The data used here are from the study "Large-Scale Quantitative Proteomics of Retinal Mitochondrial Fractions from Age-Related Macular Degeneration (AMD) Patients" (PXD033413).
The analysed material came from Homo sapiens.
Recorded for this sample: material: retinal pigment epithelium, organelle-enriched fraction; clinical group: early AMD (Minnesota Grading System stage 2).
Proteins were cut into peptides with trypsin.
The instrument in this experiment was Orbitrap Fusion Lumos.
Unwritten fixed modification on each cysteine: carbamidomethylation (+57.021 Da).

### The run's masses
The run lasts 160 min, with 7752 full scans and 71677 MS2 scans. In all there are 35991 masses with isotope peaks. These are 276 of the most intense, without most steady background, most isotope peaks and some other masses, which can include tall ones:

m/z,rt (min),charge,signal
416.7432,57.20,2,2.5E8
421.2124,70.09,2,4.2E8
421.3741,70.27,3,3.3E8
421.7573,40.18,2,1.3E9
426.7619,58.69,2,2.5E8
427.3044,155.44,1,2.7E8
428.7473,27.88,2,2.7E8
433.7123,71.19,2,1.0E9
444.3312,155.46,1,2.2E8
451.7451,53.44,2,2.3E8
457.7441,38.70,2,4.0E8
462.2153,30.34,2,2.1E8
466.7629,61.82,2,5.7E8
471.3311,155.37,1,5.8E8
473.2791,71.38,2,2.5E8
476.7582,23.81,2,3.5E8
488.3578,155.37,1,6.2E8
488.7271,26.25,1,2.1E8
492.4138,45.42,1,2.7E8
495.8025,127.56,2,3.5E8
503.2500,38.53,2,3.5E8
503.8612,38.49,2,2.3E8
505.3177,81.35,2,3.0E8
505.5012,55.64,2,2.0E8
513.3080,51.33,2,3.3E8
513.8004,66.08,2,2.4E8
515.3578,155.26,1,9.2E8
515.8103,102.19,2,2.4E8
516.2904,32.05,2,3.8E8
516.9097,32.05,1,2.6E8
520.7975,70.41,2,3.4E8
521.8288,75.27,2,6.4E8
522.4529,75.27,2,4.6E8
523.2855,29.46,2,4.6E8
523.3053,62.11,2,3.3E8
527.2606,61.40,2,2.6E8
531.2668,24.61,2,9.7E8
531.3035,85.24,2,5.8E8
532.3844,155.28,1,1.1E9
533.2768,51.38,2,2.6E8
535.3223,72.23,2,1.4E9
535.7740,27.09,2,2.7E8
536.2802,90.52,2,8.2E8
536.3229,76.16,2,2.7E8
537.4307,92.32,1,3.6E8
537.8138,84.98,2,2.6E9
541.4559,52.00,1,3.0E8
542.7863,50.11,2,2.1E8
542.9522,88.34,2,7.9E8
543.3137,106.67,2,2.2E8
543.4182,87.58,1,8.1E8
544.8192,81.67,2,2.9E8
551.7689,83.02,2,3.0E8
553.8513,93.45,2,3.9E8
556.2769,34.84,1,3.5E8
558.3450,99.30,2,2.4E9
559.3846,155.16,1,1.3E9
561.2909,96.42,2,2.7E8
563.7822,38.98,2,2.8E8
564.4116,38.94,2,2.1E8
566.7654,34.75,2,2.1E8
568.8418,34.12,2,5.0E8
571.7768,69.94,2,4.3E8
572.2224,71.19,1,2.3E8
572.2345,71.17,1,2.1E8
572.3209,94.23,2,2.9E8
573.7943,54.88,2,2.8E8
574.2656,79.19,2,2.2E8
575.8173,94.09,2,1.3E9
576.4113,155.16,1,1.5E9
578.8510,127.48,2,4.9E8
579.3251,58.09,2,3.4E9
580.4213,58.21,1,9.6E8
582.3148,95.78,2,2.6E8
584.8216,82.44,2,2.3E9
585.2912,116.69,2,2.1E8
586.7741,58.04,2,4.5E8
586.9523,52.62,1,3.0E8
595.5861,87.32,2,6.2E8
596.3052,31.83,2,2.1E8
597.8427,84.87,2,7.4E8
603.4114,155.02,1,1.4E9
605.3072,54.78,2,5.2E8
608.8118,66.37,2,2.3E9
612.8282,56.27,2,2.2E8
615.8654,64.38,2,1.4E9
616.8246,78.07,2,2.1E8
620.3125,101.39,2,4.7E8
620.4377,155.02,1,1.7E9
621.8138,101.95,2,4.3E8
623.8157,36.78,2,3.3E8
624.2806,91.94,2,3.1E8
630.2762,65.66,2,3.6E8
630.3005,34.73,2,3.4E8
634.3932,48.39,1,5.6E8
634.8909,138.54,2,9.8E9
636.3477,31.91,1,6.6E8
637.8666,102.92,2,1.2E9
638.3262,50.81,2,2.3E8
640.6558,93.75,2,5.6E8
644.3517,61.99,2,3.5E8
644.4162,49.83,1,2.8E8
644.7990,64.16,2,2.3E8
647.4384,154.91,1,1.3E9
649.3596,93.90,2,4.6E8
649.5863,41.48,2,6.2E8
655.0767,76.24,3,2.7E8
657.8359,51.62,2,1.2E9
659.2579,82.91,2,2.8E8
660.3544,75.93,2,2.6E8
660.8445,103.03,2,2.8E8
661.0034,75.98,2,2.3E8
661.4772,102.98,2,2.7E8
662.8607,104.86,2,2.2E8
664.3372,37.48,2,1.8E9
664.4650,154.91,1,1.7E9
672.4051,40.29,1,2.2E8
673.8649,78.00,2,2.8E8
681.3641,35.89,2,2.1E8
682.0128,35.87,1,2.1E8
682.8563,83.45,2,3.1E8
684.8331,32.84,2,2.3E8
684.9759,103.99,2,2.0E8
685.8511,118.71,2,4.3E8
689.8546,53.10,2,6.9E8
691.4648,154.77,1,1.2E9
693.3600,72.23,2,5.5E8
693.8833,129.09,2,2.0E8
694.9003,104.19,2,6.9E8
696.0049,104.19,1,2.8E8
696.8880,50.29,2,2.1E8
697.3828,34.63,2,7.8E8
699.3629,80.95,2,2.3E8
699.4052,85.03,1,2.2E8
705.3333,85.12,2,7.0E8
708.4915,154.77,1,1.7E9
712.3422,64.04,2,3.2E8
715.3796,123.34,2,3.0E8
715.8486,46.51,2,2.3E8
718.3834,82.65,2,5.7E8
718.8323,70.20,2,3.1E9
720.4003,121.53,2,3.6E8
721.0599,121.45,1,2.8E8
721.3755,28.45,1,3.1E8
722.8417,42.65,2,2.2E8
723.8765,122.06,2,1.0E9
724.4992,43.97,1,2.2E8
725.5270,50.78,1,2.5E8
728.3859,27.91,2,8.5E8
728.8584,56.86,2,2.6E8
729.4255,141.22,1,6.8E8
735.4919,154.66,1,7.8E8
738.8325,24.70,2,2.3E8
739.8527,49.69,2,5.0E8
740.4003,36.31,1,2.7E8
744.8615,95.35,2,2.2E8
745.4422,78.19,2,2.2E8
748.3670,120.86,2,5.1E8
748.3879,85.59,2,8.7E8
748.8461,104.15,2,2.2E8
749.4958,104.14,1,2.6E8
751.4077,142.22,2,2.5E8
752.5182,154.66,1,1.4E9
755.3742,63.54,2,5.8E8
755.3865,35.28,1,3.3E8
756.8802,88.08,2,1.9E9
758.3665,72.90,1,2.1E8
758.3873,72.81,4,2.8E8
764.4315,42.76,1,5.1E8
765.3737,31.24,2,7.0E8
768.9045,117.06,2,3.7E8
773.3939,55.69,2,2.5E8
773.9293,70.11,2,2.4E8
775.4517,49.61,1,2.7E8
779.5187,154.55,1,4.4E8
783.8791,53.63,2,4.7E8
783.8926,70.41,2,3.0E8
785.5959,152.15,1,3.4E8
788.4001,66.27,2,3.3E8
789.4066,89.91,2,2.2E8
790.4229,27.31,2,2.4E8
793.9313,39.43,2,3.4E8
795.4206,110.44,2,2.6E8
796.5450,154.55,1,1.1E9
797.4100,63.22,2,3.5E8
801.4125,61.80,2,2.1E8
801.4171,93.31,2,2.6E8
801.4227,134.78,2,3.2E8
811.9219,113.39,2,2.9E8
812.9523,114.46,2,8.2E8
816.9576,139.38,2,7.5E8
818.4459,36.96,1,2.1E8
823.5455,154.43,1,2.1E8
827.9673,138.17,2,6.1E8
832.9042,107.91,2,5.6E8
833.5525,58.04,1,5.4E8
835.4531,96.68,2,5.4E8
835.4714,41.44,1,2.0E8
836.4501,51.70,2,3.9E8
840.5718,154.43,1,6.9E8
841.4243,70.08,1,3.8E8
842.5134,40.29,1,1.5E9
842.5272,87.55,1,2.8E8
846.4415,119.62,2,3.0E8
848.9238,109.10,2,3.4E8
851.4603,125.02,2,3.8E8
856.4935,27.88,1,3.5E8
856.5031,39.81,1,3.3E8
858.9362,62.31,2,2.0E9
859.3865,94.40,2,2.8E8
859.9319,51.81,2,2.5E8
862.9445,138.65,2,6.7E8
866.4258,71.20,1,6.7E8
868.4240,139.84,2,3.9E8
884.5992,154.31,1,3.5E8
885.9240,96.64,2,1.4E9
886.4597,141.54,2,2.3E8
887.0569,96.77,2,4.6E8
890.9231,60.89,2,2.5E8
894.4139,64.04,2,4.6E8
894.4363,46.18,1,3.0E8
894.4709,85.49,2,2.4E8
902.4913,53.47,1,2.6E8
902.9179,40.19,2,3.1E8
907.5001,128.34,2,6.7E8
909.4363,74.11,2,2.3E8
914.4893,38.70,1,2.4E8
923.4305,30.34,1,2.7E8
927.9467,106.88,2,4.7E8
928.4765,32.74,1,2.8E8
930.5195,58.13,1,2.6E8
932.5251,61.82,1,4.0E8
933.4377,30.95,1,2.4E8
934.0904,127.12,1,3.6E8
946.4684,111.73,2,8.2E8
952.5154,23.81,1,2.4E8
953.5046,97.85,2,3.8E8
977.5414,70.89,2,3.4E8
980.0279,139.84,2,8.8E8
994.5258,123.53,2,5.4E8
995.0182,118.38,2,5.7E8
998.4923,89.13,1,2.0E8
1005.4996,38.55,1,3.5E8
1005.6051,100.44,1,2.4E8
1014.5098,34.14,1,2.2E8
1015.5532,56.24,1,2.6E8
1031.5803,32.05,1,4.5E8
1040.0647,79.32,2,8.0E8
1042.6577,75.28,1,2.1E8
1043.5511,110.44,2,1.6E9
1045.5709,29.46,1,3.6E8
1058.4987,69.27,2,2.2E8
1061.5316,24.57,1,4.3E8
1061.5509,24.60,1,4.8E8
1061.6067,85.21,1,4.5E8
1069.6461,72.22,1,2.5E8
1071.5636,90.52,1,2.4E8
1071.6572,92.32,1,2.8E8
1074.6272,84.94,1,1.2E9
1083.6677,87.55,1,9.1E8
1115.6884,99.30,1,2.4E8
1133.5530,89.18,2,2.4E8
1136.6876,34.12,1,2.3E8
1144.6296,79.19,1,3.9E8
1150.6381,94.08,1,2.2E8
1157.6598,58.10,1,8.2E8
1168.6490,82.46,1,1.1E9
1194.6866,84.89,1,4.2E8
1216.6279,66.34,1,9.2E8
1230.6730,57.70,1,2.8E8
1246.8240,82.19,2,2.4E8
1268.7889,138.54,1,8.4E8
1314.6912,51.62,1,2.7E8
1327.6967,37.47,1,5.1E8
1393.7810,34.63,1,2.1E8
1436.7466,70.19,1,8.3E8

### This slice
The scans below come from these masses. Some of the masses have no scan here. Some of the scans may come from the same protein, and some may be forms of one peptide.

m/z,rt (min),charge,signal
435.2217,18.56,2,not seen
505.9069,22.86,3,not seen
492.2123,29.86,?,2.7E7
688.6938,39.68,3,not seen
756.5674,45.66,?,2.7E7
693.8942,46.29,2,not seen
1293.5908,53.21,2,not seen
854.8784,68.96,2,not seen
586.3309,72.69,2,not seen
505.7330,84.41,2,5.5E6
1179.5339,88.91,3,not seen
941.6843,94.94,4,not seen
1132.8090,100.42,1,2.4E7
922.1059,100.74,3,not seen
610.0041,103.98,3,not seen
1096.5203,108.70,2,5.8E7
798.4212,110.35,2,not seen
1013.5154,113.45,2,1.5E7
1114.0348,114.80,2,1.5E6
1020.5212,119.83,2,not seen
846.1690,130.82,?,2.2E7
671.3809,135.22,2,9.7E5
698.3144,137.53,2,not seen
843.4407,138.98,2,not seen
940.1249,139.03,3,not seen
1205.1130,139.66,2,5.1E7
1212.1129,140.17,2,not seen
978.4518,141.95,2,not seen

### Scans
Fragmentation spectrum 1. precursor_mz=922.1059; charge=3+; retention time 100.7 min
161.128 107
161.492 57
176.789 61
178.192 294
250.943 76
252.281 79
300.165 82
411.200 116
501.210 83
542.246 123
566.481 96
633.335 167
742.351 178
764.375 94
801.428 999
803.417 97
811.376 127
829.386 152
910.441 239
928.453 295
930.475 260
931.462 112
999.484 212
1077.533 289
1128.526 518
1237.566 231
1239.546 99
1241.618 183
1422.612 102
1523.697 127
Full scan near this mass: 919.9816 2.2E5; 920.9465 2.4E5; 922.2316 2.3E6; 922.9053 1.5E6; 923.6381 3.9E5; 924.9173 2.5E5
Best candidate: no confident match

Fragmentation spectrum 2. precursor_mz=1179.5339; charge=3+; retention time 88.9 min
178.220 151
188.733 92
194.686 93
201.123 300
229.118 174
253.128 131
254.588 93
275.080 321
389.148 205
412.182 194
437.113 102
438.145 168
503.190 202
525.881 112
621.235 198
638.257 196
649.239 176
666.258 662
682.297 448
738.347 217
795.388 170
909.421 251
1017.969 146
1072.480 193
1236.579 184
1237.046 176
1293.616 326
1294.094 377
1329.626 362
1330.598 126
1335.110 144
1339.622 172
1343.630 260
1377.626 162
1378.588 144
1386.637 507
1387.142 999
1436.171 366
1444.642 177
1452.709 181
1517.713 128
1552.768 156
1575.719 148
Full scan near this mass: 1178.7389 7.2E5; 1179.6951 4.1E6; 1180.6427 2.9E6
Best candidate: DLCNYVSVNGATAHPHIENDGTVYNIGNCFGK, strong
Protein: Retinoid isomerohydrolase (RPE65, Q16518)
Fragment assignments: a2 = 201.123, b2 = 229.118, CN internal = 275.080, b3 = 389.148, CNY internal = 438.145, b4 = 503.190, a5 = 638.257, b5-NH3 = 649.239, b5 = 666.258, y6 = 682.297, y7 = 795.388, y8 = 909.421, y18++ = 1017.969, y9 = 1072.480, y23++ = 1236.579, y12 = 1329.626, y26-H2O++ = 1377.626, y26++ = 1386.637, y26++ isotope = 1387.142, y27++ = 1436.171, y13 = 1444.642, y28++ = 1517.713

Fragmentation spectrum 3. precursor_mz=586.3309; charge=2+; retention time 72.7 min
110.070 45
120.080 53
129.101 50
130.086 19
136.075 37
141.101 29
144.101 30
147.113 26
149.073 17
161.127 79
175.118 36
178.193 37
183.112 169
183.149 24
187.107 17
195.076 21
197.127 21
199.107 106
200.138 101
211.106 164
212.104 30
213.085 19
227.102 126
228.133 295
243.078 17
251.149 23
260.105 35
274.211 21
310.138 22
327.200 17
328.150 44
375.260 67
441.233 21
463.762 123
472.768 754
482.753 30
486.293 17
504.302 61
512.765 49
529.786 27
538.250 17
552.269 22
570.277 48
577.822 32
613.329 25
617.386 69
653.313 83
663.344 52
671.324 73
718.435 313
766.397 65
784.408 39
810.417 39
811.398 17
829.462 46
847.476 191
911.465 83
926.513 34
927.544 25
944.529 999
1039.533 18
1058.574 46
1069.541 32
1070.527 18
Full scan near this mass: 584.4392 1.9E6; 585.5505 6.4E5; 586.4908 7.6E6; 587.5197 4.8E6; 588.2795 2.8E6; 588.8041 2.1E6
Best candidate: unidentified

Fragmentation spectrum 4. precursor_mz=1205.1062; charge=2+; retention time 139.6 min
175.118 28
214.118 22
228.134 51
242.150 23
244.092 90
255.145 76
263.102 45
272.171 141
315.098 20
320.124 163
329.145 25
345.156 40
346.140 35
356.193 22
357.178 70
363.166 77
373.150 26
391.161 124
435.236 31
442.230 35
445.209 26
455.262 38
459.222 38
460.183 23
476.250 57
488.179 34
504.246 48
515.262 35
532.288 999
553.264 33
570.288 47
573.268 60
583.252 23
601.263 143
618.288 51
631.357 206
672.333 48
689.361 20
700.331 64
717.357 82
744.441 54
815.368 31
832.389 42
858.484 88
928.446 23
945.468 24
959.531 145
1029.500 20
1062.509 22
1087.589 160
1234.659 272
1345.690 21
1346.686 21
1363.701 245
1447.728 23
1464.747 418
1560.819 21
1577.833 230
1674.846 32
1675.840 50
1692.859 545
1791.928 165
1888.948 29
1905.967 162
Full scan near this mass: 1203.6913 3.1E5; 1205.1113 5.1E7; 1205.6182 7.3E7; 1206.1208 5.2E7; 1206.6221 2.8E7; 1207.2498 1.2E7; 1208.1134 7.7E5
Best candidate: FDGALNVDLTEFQTNLVPYPR, very strong
Protein: Tubulin alpha-1B chain (TUBA1B, P68363) (or a close relative)
Fragment assignments: y1 = 175.118, NV internal = 214.118, LN internal = 228.134, GAL internal = 242.150, DGA internal = 244.092, y2-NH3 = 255.145, b2 = 263.102, y2 = 272.171, b3 = 320.124, NVD internal = 329.145, GALN internal = 356.193, DGAL internal = 357.178, a4 = 363.166, b4-H2O = 373.150, b4 = 391.161, y3 = 435.236, LNVD internal = 442.230, a5 = 476.250, b5 = 504.246, y4-NH3 = 515.262, y4 = 532.288, b6-NH3 = 601.263, b6 = 618.288, y5 = 631.357, a7 = 689.361, b7-NH3 = 700.331, b7 = 717.357, y6 = 744.441, b8 = 832.389, y7 = 858.484, b9-NH3 = 928.446, b9 = 945.468, y8 = 959.531, y9 = 1087.589, y10 = 1234.659, y11-H2O = 1345.690, y11-NH3 = 1346.686, y11 = 1363.701, y12-NH3 = 1447.728, y12 = 1464.747, y13-NH3 = 1560.819, y13 = 1577.833, y14-H2O = 1674.846, y14-NH3 = 1675.840, y14 = 1692.859, y15 = 1791.928, y16-NH3 = 1888.948, y16 = 1905.967

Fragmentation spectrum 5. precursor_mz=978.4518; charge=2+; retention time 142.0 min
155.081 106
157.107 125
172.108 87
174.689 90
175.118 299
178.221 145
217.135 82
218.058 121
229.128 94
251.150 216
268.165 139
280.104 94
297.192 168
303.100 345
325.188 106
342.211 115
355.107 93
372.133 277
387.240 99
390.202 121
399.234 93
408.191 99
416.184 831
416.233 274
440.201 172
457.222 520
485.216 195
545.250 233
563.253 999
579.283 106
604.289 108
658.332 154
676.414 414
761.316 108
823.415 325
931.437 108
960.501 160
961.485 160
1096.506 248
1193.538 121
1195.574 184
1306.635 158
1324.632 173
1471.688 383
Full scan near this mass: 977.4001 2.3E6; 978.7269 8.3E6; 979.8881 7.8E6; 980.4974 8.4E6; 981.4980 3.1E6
Best candidate: CGPGLFEVGSEPFYHLF, very strong
Protein: Retinoid isomerohydrolase (RPE65, Q16518)
Fragment assignments: b2 = 218.058, PGL internal = 268.165, GPGL internal = 325.188, b4 = 372.133, LFE internal = 390.202, PFY internal = 408.191, y3 = 416.233, a5 = 457.222, b5 = 485.216, PFYH internal = 545.250, y4 = 579.283, PFYHL internal = 658.332, b7 = 761.316, y6 = 823.415, y9 = 1096.506, y10 = 1195.574, y11 = 1324.632, y12 = 1471.688

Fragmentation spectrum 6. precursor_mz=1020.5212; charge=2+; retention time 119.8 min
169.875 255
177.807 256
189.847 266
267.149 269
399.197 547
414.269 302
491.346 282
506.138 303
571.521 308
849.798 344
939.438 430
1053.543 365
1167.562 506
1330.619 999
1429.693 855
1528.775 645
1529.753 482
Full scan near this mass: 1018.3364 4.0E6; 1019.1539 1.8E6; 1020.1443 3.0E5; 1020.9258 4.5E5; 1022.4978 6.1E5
Best candidate: not identified

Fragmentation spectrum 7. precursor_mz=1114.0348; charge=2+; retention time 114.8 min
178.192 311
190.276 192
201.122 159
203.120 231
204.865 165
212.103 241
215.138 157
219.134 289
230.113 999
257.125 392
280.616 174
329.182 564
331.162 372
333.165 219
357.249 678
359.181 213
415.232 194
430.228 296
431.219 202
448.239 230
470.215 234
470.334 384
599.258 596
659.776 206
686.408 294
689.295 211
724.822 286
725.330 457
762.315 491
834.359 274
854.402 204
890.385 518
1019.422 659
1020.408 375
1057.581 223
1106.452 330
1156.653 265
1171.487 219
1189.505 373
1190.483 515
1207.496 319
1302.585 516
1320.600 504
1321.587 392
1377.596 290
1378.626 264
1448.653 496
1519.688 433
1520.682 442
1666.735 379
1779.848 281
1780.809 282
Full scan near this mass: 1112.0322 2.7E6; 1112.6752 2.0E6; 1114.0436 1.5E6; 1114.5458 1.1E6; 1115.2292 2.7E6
Best candidate: GQFHEYQESTIGAAFLTQTV, very strong
Protein: Ras-related protein Rab-5C (RAB5C, P51148)
Fragment assignments: y2-H2O = 201.122, TQ-H2O internal = 212.103, TI internal = 215.138, y2 = 219.134, TQ internal = 230.113, y3-H2O = 329.182, TQT internal = 331.162, y4-H2O = 430.228, y4-NH3 = 431.219, y4 = 448.239, b4 = 470.215, b5 = 599.258, b12++ = 689.295, b13++ = 724.822, b13++ isotope = 725.330, b6 = 762.315, b7 = 890.385, b8 = 1019.422, b9 = 1106.452, b10-H2O = 1189.505, b10-NH3 = 1190.483, b10 = 1207.496, b11-H2O = 1302.585, b11 = 1320.600, b12 = 1377.596, b13 = 1448.653, b14 = 1519.688, b14 isotope = 1520.682, b15 = 1666.735, b16 = 1779.848

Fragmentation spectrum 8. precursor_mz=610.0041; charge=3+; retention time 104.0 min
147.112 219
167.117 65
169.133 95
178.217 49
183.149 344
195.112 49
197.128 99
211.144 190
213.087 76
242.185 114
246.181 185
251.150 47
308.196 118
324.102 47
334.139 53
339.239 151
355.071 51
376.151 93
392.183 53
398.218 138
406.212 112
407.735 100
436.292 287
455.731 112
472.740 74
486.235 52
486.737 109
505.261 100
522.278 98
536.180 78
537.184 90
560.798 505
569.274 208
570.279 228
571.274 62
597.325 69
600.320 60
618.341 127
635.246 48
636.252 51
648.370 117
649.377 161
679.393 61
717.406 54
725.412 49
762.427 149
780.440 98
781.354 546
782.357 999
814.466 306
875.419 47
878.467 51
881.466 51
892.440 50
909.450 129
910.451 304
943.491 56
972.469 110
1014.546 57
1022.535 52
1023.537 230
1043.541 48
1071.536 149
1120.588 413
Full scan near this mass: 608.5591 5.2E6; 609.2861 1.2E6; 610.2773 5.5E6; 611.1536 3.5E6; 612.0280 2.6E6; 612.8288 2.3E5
Best candidate: IHFPLATYAPVISAEKA, strong
Protein: Tubulin alpha-1B chain (TUBA1B, P68363) (or a close relative)
Fragment assignments: b2 = 251.150, b3 = 398.218, y8++ = 407.735, y5 = 505.261, y6 = 618.341, b6 = 679.393, y7 = 717.406, b7-H2O = 762.427, b7 = 780.440, y8 = 814.466, b8 = 943.491, b9 = 1014.546

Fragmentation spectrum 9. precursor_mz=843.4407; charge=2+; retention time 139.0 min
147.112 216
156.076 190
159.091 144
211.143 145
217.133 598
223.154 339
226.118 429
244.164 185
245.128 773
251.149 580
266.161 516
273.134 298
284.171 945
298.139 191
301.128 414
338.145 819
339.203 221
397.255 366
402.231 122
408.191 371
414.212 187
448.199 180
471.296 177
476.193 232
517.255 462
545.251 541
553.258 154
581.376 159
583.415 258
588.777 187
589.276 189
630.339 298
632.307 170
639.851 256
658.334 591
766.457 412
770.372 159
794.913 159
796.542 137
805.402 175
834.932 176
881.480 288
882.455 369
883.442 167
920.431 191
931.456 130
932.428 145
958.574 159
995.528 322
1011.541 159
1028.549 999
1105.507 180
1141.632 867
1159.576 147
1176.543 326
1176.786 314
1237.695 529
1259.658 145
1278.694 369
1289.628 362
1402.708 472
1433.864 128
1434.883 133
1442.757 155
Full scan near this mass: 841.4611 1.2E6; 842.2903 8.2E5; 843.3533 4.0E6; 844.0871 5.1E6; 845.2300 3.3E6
Best candidate: PFYHLFDGQALLHK, very strong
Protein: Retinoid isomerohydrolase (RPE65, Q16518)
Fragment assignments: y1 = 147.112, a2 = 217.133, HL-CO internal = 223.154, b2 = 245.128, HL internal = 251.149, y2-H2O = 266.161, YH-CO internal = 273.134, y2 = 284.171, YH internal = 301.128, y3 = 397.255, b3 = 408.191, YHL internal = 414.212, FYH internal = 448.199, a4 = 517.255, b4 = 545.251, b9++ = 553.258, y5 = 581.376, b10++ = 588.777, b10++ isotope = 589.276, a5 = 630.339, y11++ = 639.851, b5 = 658.334, y7 = 766.457, y13++ = 794.913, b6 = 805.402, parent-NH3++ = 834.932, y8 = 881.480, b7 = 920.431, y9 = 1028.549, b9 = 1105.507, y10 = 1141.632, b10 = 1176.543, y11 = 1278.694, b11 = 1289.628, b12 = 1402.708

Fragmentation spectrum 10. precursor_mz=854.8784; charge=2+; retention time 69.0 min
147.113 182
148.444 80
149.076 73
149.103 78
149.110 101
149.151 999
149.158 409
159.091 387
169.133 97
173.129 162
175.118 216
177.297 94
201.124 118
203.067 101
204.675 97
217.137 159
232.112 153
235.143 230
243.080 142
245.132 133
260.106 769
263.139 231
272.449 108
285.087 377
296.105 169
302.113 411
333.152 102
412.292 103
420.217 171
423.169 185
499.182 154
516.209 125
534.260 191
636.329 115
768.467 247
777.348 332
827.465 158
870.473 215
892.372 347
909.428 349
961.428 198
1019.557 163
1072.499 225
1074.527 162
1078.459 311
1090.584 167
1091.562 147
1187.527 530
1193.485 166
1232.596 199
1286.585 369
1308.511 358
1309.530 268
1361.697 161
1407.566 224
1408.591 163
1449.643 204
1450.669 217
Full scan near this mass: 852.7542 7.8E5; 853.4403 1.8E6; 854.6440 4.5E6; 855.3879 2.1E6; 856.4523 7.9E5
Best candidate: VCYVDYGFSENVEK, strong
Protein: Tudor domain-containing protein 7 (TDRD7, Q8NHU6)
Fragment assignments: y1 = 147.113, a2 = 232.112, b2 = 260.106, b3 = 423.169, y8 = 909.428, y9 = 1072.499, y10 = 1187.527, y11 = 1286.585, y12 = 1449.643
Probably co-isolated: WDVDDWDNENSSAR, 2+, precursor 854.84. Ions: y1 = 175.118, b2 = 302.113, y4 = 420.217, b4 = 516.209, y5 = 534.260, y7 = 777.348, y8 = 892.372, y9 = 1078.459, y10 = 1193.485, y11 = 1308.511, y12 = 1407.566

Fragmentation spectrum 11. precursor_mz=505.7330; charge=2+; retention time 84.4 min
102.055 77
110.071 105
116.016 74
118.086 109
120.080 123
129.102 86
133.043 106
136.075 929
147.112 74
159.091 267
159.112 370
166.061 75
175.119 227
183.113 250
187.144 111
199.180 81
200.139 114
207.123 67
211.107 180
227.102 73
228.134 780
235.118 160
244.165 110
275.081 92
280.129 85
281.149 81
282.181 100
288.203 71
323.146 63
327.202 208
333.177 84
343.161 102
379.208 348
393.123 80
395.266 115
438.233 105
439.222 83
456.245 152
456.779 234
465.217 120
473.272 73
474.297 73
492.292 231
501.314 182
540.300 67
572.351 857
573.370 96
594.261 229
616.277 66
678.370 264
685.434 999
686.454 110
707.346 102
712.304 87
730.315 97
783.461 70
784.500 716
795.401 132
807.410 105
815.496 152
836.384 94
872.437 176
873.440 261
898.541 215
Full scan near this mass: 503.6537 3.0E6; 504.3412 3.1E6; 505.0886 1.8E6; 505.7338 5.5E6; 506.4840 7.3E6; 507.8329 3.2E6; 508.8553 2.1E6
Best candidate: QVDLCNYV, very strong
Protein: Retinoid isomerohydrolase (RPE65, Q16518)
Fragment assignments: y1 = 118.086, imm C(cam) = 133.043, imm Y = 136.075, a2 = 200.139, b2-NH3 = 211.107, b2 = 228.134, y2 = 281.149, b3 = 343.161, b4-H2O = 438.233, b4-NH3 = 439.222, b4 = 456.245, b5 = 616.277, b6-H2O = 712.304, b6 = 730.315

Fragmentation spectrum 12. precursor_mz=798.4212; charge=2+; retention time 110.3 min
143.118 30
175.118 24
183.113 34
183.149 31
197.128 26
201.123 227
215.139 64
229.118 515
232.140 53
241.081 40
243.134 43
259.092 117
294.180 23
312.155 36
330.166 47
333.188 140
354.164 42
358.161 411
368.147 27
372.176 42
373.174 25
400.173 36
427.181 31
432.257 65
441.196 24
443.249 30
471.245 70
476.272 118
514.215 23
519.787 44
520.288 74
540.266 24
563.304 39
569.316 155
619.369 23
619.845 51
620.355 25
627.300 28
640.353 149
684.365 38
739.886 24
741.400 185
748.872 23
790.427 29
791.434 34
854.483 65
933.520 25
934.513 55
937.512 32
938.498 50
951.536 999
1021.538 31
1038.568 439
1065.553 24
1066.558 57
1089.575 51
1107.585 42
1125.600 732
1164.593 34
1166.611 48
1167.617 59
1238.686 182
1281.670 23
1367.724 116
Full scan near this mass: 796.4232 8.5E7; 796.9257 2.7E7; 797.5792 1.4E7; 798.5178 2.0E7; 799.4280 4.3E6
Best candidate: VEELSSPLTAHVTGR, very strong
Protein: Retinoid isomerohydrolase (RPE65, Q16518)
Fragment assignments: y1 = 175.118, LT-H2O internal = 197.128, a2 = 201.123, LT internal = 215.139, b2 = 229.118, y2 = 232.140, EE-H2O internal = 241.081, EL internal = 243.134, EE internal = 259.092, a3 = 330.166, y3 = 333.188, EEL-H2O internal = 354.164, b3 = 358.161, EEL internal = 372.176, y4 = 432.257, a4 = 443.249, b4 = 471.245, y9++ = 476.272, y10++ = 519.787, PLTAH internal = 520.288, b5-H2O = 540.266, y11++ = 563.304, y5 = 569.316, y12++ = 619.845, b6-H2O = 627.300, y6 = 640.353, y13++ = 684.365, y14-H2O++ = 739.886, y7 = 741.400, y8 = 854.483, y9-H2O = 933.520, y9-NH3 = 934.513, y9 = 951.536, y10-NH3 = 1021.538, y10 = 1038.568, y11-H2O = 1107.585, y11 = 1125.600, b11 = 1164.593, y12 = 1238.686, y13 = 1367.724

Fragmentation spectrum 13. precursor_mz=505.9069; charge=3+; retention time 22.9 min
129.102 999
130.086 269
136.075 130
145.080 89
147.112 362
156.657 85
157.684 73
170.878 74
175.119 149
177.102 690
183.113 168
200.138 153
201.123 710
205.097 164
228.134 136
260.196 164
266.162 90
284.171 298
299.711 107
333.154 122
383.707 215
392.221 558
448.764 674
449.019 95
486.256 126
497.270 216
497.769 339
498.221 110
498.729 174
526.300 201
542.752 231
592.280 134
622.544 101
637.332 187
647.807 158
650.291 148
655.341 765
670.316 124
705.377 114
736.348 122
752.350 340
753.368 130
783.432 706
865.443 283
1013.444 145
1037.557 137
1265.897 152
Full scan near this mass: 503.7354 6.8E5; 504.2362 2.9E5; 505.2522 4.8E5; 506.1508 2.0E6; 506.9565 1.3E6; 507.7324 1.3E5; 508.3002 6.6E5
Best candidate: GFQVAPEHHNDHK, very strong
Protein: Cytoplasmic aconitate hydratase (ACO1, P21399)
Fragment assignments: y1-H2O = 129.102, y1-NH3 = 130.086, y1 = 147.112, a2 = 177.102, b2 = 205.097, y2-H2O = 266.162, y2 = 284.171, b3 = 333.154, y8-H2O++ = 498.221, y9++ = 542.752, y10++ = 592.280, y11-NH3++ = 647.807, y5 = 650.291, y8 = 1013.444

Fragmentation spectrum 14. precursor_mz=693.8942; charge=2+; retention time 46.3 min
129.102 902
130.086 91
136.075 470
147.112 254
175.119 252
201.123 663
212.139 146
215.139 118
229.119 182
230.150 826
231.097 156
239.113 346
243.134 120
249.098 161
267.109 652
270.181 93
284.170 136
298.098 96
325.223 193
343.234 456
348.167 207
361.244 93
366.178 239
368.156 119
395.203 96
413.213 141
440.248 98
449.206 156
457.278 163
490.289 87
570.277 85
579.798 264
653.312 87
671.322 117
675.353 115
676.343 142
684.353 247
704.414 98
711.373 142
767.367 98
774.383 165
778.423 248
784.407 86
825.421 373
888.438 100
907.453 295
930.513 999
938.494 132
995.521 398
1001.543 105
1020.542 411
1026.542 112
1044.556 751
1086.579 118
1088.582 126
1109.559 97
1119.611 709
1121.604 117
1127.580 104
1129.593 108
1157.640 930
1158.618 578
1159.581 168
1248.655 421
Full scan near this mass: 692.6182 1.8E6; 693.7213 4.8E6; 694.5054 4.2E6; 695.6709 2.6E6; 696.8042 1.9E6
Best candidate: TKINPETLETIK, very strong
Protein: Retinoid isomerohydrolase (RPE65, Q16518)
Fragment assignments: y1-H2O = 129.102, y1-NH3 = 130.086, y1 = 147.112, b2-H2O = 212.139, b2 = 230.150, b3-H2O = 325.223, b3 = 343.234, y3 = 361.244, b4-NH3 = 440.248, b4 = 457.278, y4 = 490.289, PETLE internal = 570.277, PETLET internal = 671.322, y6 = 704.414, y8 = 930.513, b9 = 1026.542, y9 = 1044.556, b10 = 1127.580, y10 = 1157.640

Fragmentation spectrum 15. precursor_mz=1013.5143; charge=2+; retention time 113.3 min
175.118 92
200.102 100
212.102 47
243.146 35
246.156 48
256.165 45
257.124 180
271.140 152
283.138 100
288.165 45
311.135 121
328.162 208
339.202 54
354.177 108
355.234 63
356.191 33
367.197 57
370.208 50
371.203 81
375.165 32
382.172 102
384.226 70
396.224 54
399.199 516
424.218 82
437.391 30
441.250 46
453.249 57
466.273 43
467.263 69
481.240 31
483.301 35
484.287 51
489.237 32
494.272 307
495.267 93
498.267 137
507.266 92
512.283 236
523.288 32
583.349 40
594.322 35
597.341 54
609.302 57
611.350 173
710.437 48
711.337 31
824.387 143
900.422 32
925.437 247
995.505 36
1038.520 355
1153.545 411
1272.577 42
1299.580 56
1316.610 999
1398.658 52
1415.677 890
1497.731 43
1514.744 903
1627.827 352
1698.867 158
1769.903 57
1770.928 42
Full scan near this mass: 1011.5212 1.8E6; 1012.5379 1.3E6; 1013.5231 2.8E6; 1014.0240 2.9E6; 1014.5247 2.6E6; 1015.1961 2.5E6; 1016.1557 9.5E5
Best candidate: GAQAAIVVYDITNTDTFAR, very strong
Protein: Ras-related protein Rab-5C (RAB5C, P51148)
Fragment assignments: y1 = 175.118, AQ internal = 200.102, y2 = 246.156, AAI internal = 256.165, b3 = 257.124, AQA internal = 271.140, b4-NH3 = 311.135, b4 = 328.162, AAIV internal = 355.234, a5 = 371.203, b5-NH3 = 382.172, QAAI internal = 384.226, b5 = 399.199, a6 = 484.287, y4 = 494.272, b6 = 512.283, b7-NH3 = 594.322, y5 = 609.302, b7 = 611.350, y7 = 824.387, y8 = 925.437, y9 = 1038.520, y10 = 1153.545, y11-NH3 = 1299.580, y11 = 1316.610, y12-NH3 = 1398.658, y12 = 1415.677, y13-NH3 = 1497.731, y13 = 1514.744, y14 = 1627.827, y15 = 1698.867, y16 = 1769.903

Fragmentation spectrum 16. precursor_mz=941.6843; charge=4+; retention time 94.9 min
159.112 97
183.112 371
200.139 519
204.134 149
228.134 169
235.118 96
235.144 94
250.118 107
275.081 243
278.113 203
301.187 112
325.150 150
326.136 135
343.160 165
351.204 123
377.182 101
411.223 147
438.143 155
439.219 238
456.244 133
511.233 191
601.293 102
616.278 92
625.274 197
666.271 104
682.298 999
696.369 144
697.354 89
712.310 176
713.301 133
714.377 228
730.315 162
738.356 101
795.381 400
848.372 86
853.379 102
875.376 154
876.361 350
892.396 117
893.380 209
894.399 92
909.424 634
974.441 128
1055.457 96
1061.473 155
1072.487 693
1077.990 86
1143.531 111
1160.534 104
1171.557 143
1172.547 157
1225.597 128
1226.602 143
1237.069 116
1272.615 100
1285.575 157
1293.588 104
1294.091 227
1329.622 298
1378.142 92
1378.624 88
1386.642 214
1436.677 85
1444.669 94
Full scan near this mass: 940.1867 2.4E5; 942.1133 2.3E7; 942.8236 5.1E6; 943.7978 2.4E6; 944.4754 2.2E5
Against scan 2, this peptide measures about 227.13 Da heavier. The peaks in common include that scan's y6, y7, y8, y9, y12 and y26++. Moved by the same mass: scan 2's b2 to 456.244 (b4 here), b3 to 616.278 (b5 here), b4 to 730.315 (b6 here), b5 to 893.380 (b7 here).
Best candidate: QVDLCNYVSVNGATAHPHIENDGTVYNIGNCFGK, very strong
Protein: Retinoid isomerohydrolase (RPE65, Q16518)
Fragment assignments: a2 = 200.139, y2 = 204.134, b2 = 228.134, HP internal = 235.118, NY-CO internal = 250.118, CN internal = 275.081, NY internal = 278.113, b3-H2O = 325.150, b3-NH3 = 326.136, b3 = 343.160, y3 = 351.204, NYV internal = 377.182, CNY internal = 438.143, b4-NH3 = 439.219, b4 = 456.244, y4 = 511.233, b5 = 616.278, y5 = 625.274, y6 = 682.298, b6-H2O = 712.310, b6 = 730.315, y7 = 795.381, b7-H2O = 875.376, b7-NH3 = 876.361, y8-NH3 = 892.396, b7 = 893.380, y8 = 909.424, b8-H2O = 974.441, y9-NH3 = 1055.457, b9-H2O = 1061.473, y9 = 1072.487, y19-NH3++ = 1077.990, b21++ = 1160.534, y10 = 1171.557, y21++ = 1172.547, y11 = 1272.615, y24++ = 1293.588, y24++ isotope = 1294.091, y12 = 1329.622, y26-NH3++ = 1378.142, y26++ = 1386.642

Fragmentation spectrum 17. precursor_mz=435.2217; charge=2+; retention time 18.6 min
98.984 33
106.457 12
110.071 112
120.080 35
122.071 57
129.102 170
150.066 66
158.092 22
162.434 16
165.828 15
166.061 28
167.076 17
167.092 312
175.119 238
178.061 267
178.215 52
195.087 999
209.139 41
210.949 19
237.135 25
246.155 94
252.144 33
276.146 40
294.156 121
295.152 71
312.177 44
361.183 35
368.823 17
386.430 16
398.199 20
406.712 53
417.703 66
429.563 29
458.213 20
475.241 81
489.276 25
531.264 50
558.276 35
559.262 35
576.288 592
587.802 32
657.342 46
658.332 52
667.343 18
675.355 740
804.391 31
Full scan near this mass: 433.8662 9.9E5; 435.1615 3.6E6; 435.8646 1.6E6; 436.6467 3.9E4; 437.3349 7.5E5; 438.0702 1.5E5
Best candidate: GHVTYHR, very strong
Protein: Retinoid isomerohydrolase (RPE65, Q16518)
Fragment assignments: imm H = 110.071, y1-NH3 = 158.092, a2 = 167.092, y1 = 175.119, b2 = 195.087, HV-CO internal = 209.139, HV internal = 237.135, b3-H2O = 276.146, b3 = 294.156, y2-NH3 = 295.152, y2 = 312.177, y6-NH3++ = 398.199, y6++ = 406.712, y3-NH3 = 458.213, y3 = 475.241, y4-H2O = 558.276, y4-NH3 = 559.262, y4 = 576.288, y5-H2O = 657.342, y5-NH3 = 658.332, y5 = 675.355

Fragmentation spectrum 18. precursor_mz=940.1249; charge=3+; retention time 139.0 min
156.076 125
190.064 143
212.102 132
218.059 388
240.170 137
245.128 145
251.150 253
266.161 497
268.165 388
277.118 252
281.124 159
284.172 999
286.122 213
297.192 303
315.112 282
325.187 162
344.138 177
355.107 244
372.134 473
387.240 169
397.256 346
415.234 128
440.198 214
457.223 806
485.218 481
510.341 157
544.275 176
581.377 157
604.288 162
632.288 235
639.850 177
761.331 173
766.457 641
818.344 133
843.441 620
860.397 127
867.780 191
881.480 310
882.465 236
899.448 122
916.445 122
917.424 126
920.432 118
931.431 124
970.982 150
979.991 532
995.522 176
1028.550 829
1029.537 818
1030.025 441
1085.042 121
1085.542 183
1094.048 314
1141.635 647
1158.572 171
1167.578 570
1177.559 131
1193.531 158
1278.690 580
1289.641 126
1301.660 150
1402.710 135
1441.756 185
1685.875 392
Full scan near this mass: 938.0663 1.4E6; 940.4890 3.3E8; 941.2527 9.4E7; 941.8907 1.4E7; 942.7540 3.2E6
Against scan 5, this peptide measures about 862.46 Da heavier. Shared peaks include that scan's b2, b4, b5 and b7. Moved by the same mass: that scan's y3 to 1278.690 (y11 here), y4 to 1441.756 (y12 here), y6 to 1685.875 (y14 here).
Best candidate: CGPGLFEVGSEPFYHLFDGQALLHK, very strong
Protein: Retinoid isomerohydrolase (RPE65, Q16518)
Fragment assignments: a2 = 190.064, GPG internal = 212.102, b2 = 218.059, PF internal = 245.128, HL internal = 251.150, y2-H2O = 266.161, PGL internal = 268.165, FE internal = 277.118, y2 = 284.172, b3 = 315.112, GPGL internal = 325.187, a4 = 344.138, b4 = 372.134, y3 = 397.256, PGLF internal = 415.234, a5 = 457.223, b5 = 485.218, y4 = 510.341, PGLFE internal = 544.275, y5 = 581.377, a6 = 604.288, b6 = 632.288, y11++ = 639.850, b7 = 761.331, y7 = 766.457, y14++ = 843.441, b8 = 860.397, y23+++ = 867.780, y8 = 881.480, y15-NH3++ = 899.448, b9 = 917.424, y17-H2O++ = 970.982, y17++ = 979.991, y9 = 1028.550, y19-H2O++ = 1085.042, y19-NH3++ = 1085.542, y19++ = 1094.048, y10 = 1141.635, y20-H2O++ = 1158.572, y20++ = 1167.578, y11 = 1278.690, y12 = 1441.756, y14 = 1685.875

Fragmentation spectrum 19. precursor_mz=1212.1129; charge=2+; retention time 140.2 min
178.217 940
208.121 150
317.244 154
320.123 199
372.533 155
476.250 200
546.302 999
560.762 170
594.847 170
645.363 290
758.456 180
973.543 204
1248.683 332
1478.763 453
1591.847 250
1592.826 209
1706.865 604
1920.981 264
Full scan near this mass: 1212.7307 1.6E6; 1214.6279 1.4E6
Best candidate: FDGALNVDLTEFQTNLVPYPR(+14.02), very weak
Protein: Tubulin alpha-1B chain (TUBA1B, P68363) (or a close relative), if the peptide is right
Fragment assignments: b3 = 320.123, y4 = 546.302, y6 = 758.456, y8 = 973.543, y10 = 1248.683, y12 = 1478.763, y13 = 1591.847, y14 = 1706.865

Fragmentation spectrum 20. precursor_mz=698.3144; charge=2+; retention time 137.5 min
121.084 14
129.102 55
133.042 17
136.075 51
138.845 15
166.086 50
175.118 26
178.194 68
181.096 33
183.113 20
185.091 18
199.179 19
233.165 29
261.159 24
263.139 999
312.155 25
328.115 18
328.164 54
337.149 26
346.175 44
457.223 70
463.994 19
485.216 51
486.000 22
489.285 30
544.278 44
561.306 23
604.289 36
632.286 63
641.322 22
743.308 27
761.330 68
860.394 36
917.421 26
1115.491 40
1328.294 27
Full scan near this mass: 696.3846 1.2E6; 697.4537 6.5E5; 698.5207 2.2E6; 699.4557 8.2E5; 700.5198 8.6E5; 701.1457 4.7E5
Compared with scan 5, this peptide measures about 560.27 Da lighter. Recurring here: scan 5's b5 and b7. Shifted by that mass: that scan's y6 to 263.139 (y2 here).
Best candidate: CGPGLFEVGSEPF, very strong
Protein: Retinoid isomerohydrolase (RPE65, Q16518)
Fragment assignments: a1 = 133.042, y1 = 166.086, LF-CO internal = 233.165, LF internal = 261.159, y2 = 263.139, a5 = 457.223, b5 = 485.216, PGLFE internal = 544.278, a6 = 604.289, b6 = 632.286, b7-H2O = 743.308, b7 = 761.330, b8 = 860.394, b9 = 917.421, b11-H2O = 1115.491

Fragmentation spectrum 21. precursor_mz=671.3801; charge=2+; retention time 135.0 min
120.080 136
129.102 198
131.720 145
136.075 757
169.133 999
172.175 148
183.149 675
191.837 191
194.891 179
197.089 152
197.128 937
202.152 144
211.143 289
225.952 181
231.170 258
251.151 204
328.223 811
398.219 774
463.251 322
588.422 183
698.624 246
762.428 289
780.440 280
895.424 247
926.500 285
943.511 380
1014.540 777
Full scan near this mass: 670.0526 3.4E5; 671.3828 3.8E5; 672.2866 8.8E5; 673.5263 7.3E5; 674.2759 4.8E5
Relative to scan 8, this peptide measures about 486.24 Da lighter. Recurring here: that scan's b2, b3, b7, b8 and b9. Moved by the same mass: that scan's y8 to 328.223 (y3 here).
Best candidate: IHFPLATYAPVI, very strong
Protein: Tubulin alpha-1B chain (TUBA1B, P68363) (or a close relative)
Fragment assignments: imm F = 120.080, imm Y = 136.075, PV-CO internal = 169.133, PL-CO internal = 183.149, PV internal = 197.128, PL internal = 211.143, y2 = 231.170, b2 = 251.151, y3 = 328.223, b3 = 398.219, b8-H2O++ = 463.251, b7-H2O = 762.428, b7 = 780.440, b8 = 943.511, b9 = 1014.540

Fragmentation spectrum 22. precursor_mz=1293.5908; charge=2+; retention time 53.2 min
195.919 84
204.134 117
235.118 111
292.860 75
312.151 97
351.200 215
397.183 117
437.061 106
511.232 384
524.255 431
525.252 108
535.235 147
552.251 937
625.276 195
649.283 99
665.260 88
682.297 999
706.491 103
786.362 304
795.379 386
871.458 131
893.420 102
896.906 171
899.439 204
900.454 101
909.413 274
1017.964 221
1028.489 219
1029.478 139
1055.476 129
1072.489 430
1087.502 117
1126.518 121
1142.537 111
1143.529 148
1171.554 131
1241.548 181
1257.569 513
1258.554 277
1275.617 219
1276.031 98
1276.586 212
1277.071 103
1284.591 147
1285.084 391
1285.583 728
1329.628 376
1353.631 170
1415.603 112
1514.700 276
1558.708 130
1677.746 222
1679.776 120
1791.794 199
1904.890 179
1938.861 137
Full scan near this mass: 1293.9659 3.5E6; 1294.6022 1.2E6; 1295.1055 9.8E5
Relative to scan 2, this peptide measures about 950.41 Da lighter. Shared peaks include scan 2's y6, y7, y8, y9, y12 and y18++.
Best candidate: NGATAHPHIENDGTVYNIGNCFGK, very strong
Protein: Retinoid isomerohydrolase (RPE65, Q16518)
Fragment assignments: y2 = 204.134, HP internal = 235.118, y3 = 351.200, b5-H2O = 397.183, y4 = 511.232, a6 = 524.255, b6-NH3 = 535.235, b6 = 552.251, y5 = 625.276, b13-NH3++ = 649.283, y6-NH3 = 665.260, y6 = 682.297, b8 = 786.362, y7 = 795.379, b9 = 899.439, y8 = 909.413, y18++ = 1017.964, b10 = 1028.489, b20-H2O++ = 1029.478, y9-NH3 = 1055.476, y9 = 1072.489, b11 = 1142.537, y10 = 1171.554, b12 = 1257.569, parent-H2O++ = 1284.591, parent-NH3++ = 1285.084, parent-NH3++ isotope = 1285.583, y12 = 1329.628, b14 = 1415.603, b15 = 1514.700, y14 = 1558.708, b16 = 1677.746, b17 = 1791.794, b18 = 1904.890

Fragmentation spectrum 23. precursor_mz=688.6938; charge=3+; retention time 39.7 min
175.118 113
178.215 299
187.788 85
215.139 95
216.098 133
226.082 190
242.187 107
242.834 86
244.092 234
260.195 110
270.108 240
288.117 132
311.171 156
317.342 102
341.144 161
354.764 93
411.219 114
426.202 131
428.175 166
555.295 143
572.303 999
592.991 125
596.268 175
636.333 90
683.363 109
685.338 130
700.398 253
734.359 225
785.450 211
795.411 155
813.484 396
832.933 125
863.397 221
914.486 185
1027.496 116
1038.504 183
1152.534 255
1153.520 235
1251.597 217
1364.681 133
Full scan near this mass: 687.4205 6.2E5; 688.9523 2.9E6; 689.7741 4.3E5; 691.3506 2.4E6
Best candidate: ASELGHSLNENVLKPAQEK, strong
Protein: ADP-ribosylation factor GTPase-activating protein 1 (ARFGAP1, Q8N6T3)
Fragment assignments: NE-CO internal = 216.098, NE-H2O internal = 226.082, LK internal = 242.187, NE internal = 244.092, b3-H2O = 270.108, b3 = 288.117, PAQE internal = 426.202, y5 = 572.303, y16+++ = 592.991, y6-NH3 = 683.363, y6 = 700.398, b8 = 795.411, y7 = 813.484, b11 = 1152.534, b12 = 1251.597, b13 = 1364.681

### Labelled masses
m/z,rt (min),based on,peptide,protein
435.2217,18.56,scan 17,GHVTYHR,RPE65
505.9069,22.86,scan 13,GFQVAPEHHNDHK,ACO1
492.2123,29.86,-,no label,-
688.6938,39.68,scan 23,ASELGHSLNENVLKPAQEK,ARFGAP1
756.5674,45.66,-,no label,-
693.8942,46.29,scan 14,TKINPETLETIK,RPE65
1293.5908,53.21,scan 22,NGATAHPHIENDGTVYNIGNCFGK,RPE65
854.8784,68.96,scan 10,VCYVDYGFSENVEK,TDRD7
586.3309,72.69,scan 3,no label,-
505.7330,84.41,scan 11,QVDLCNYV,RPE65
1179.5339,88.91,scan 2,DLCNYVSVNGATAHPHIENDGTVYNIGNCFGK,RPE65
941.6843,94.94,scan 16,QVDLCNYVSVNGATAHPHIENDGTVYNIGNCFGK,RPE65
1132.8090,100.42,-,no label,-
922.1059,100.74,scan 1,no label,-
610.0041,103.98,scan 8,IHFPLATYAPVISAEKA,TUBA1B (or a close relative)
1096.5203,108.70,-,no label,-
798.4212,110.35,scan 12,VEELSSPLTAHVTGR,RPE65
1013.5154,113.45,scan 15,GAQAAIVVYDITNTDTFAR,RAB5C
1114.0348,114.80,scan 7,GQFHEYQESTIGAAFLTQTV,RAB5C
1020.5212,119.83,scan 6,no label,-
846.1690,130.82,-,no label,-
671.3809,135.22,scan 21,IHFPLATYAPVI,TUBA1B (or a close relative)
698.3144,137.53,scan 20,CGPGLFEVGSEPF,RPE65
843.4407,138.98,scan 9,PFYHLFDGQALLHK,RPE65
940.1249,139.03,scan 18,CGPGLFEVGSEPFYHLFDGQALLHK,RPE65
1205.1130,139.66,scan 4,FDGALNVDLTEFQTNLVPYPR,TUBA1B (or a close relative)
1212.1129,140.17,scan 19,FDGALNVDLTEFQTNLVPYPR(+14.02) (only a guess),"TUBA1B (or a close relative), if the peptide is right"
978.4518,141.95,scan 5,CGPGLFEVGSEPFYHLF,RPE65

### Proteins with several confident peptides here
- Scans 2, 5, 9, 11, 12, 14, 16, 17, 18, 20 and 22: 11 peptides of Retinoid isomerohydrolase (RPE65, Q16518). These scans cover residues 19-33, 45-69, 75-81 and 153-198 of its 533 residues.
- Scans 4, 8 and 21: 3 peptides of Tubulin alpha-1B chain (TUBA1B, P68363). These scans cover residues 244-281 of its 451 residues. Each could also come from a close relative. Scan 19 may belong here too.
- Scans 7 and 15: 2 peptides of Ras-related protein Rab-5C (RAB5C, P51148). These scans cover residues 44-63 and 93-111 of its 216 residues.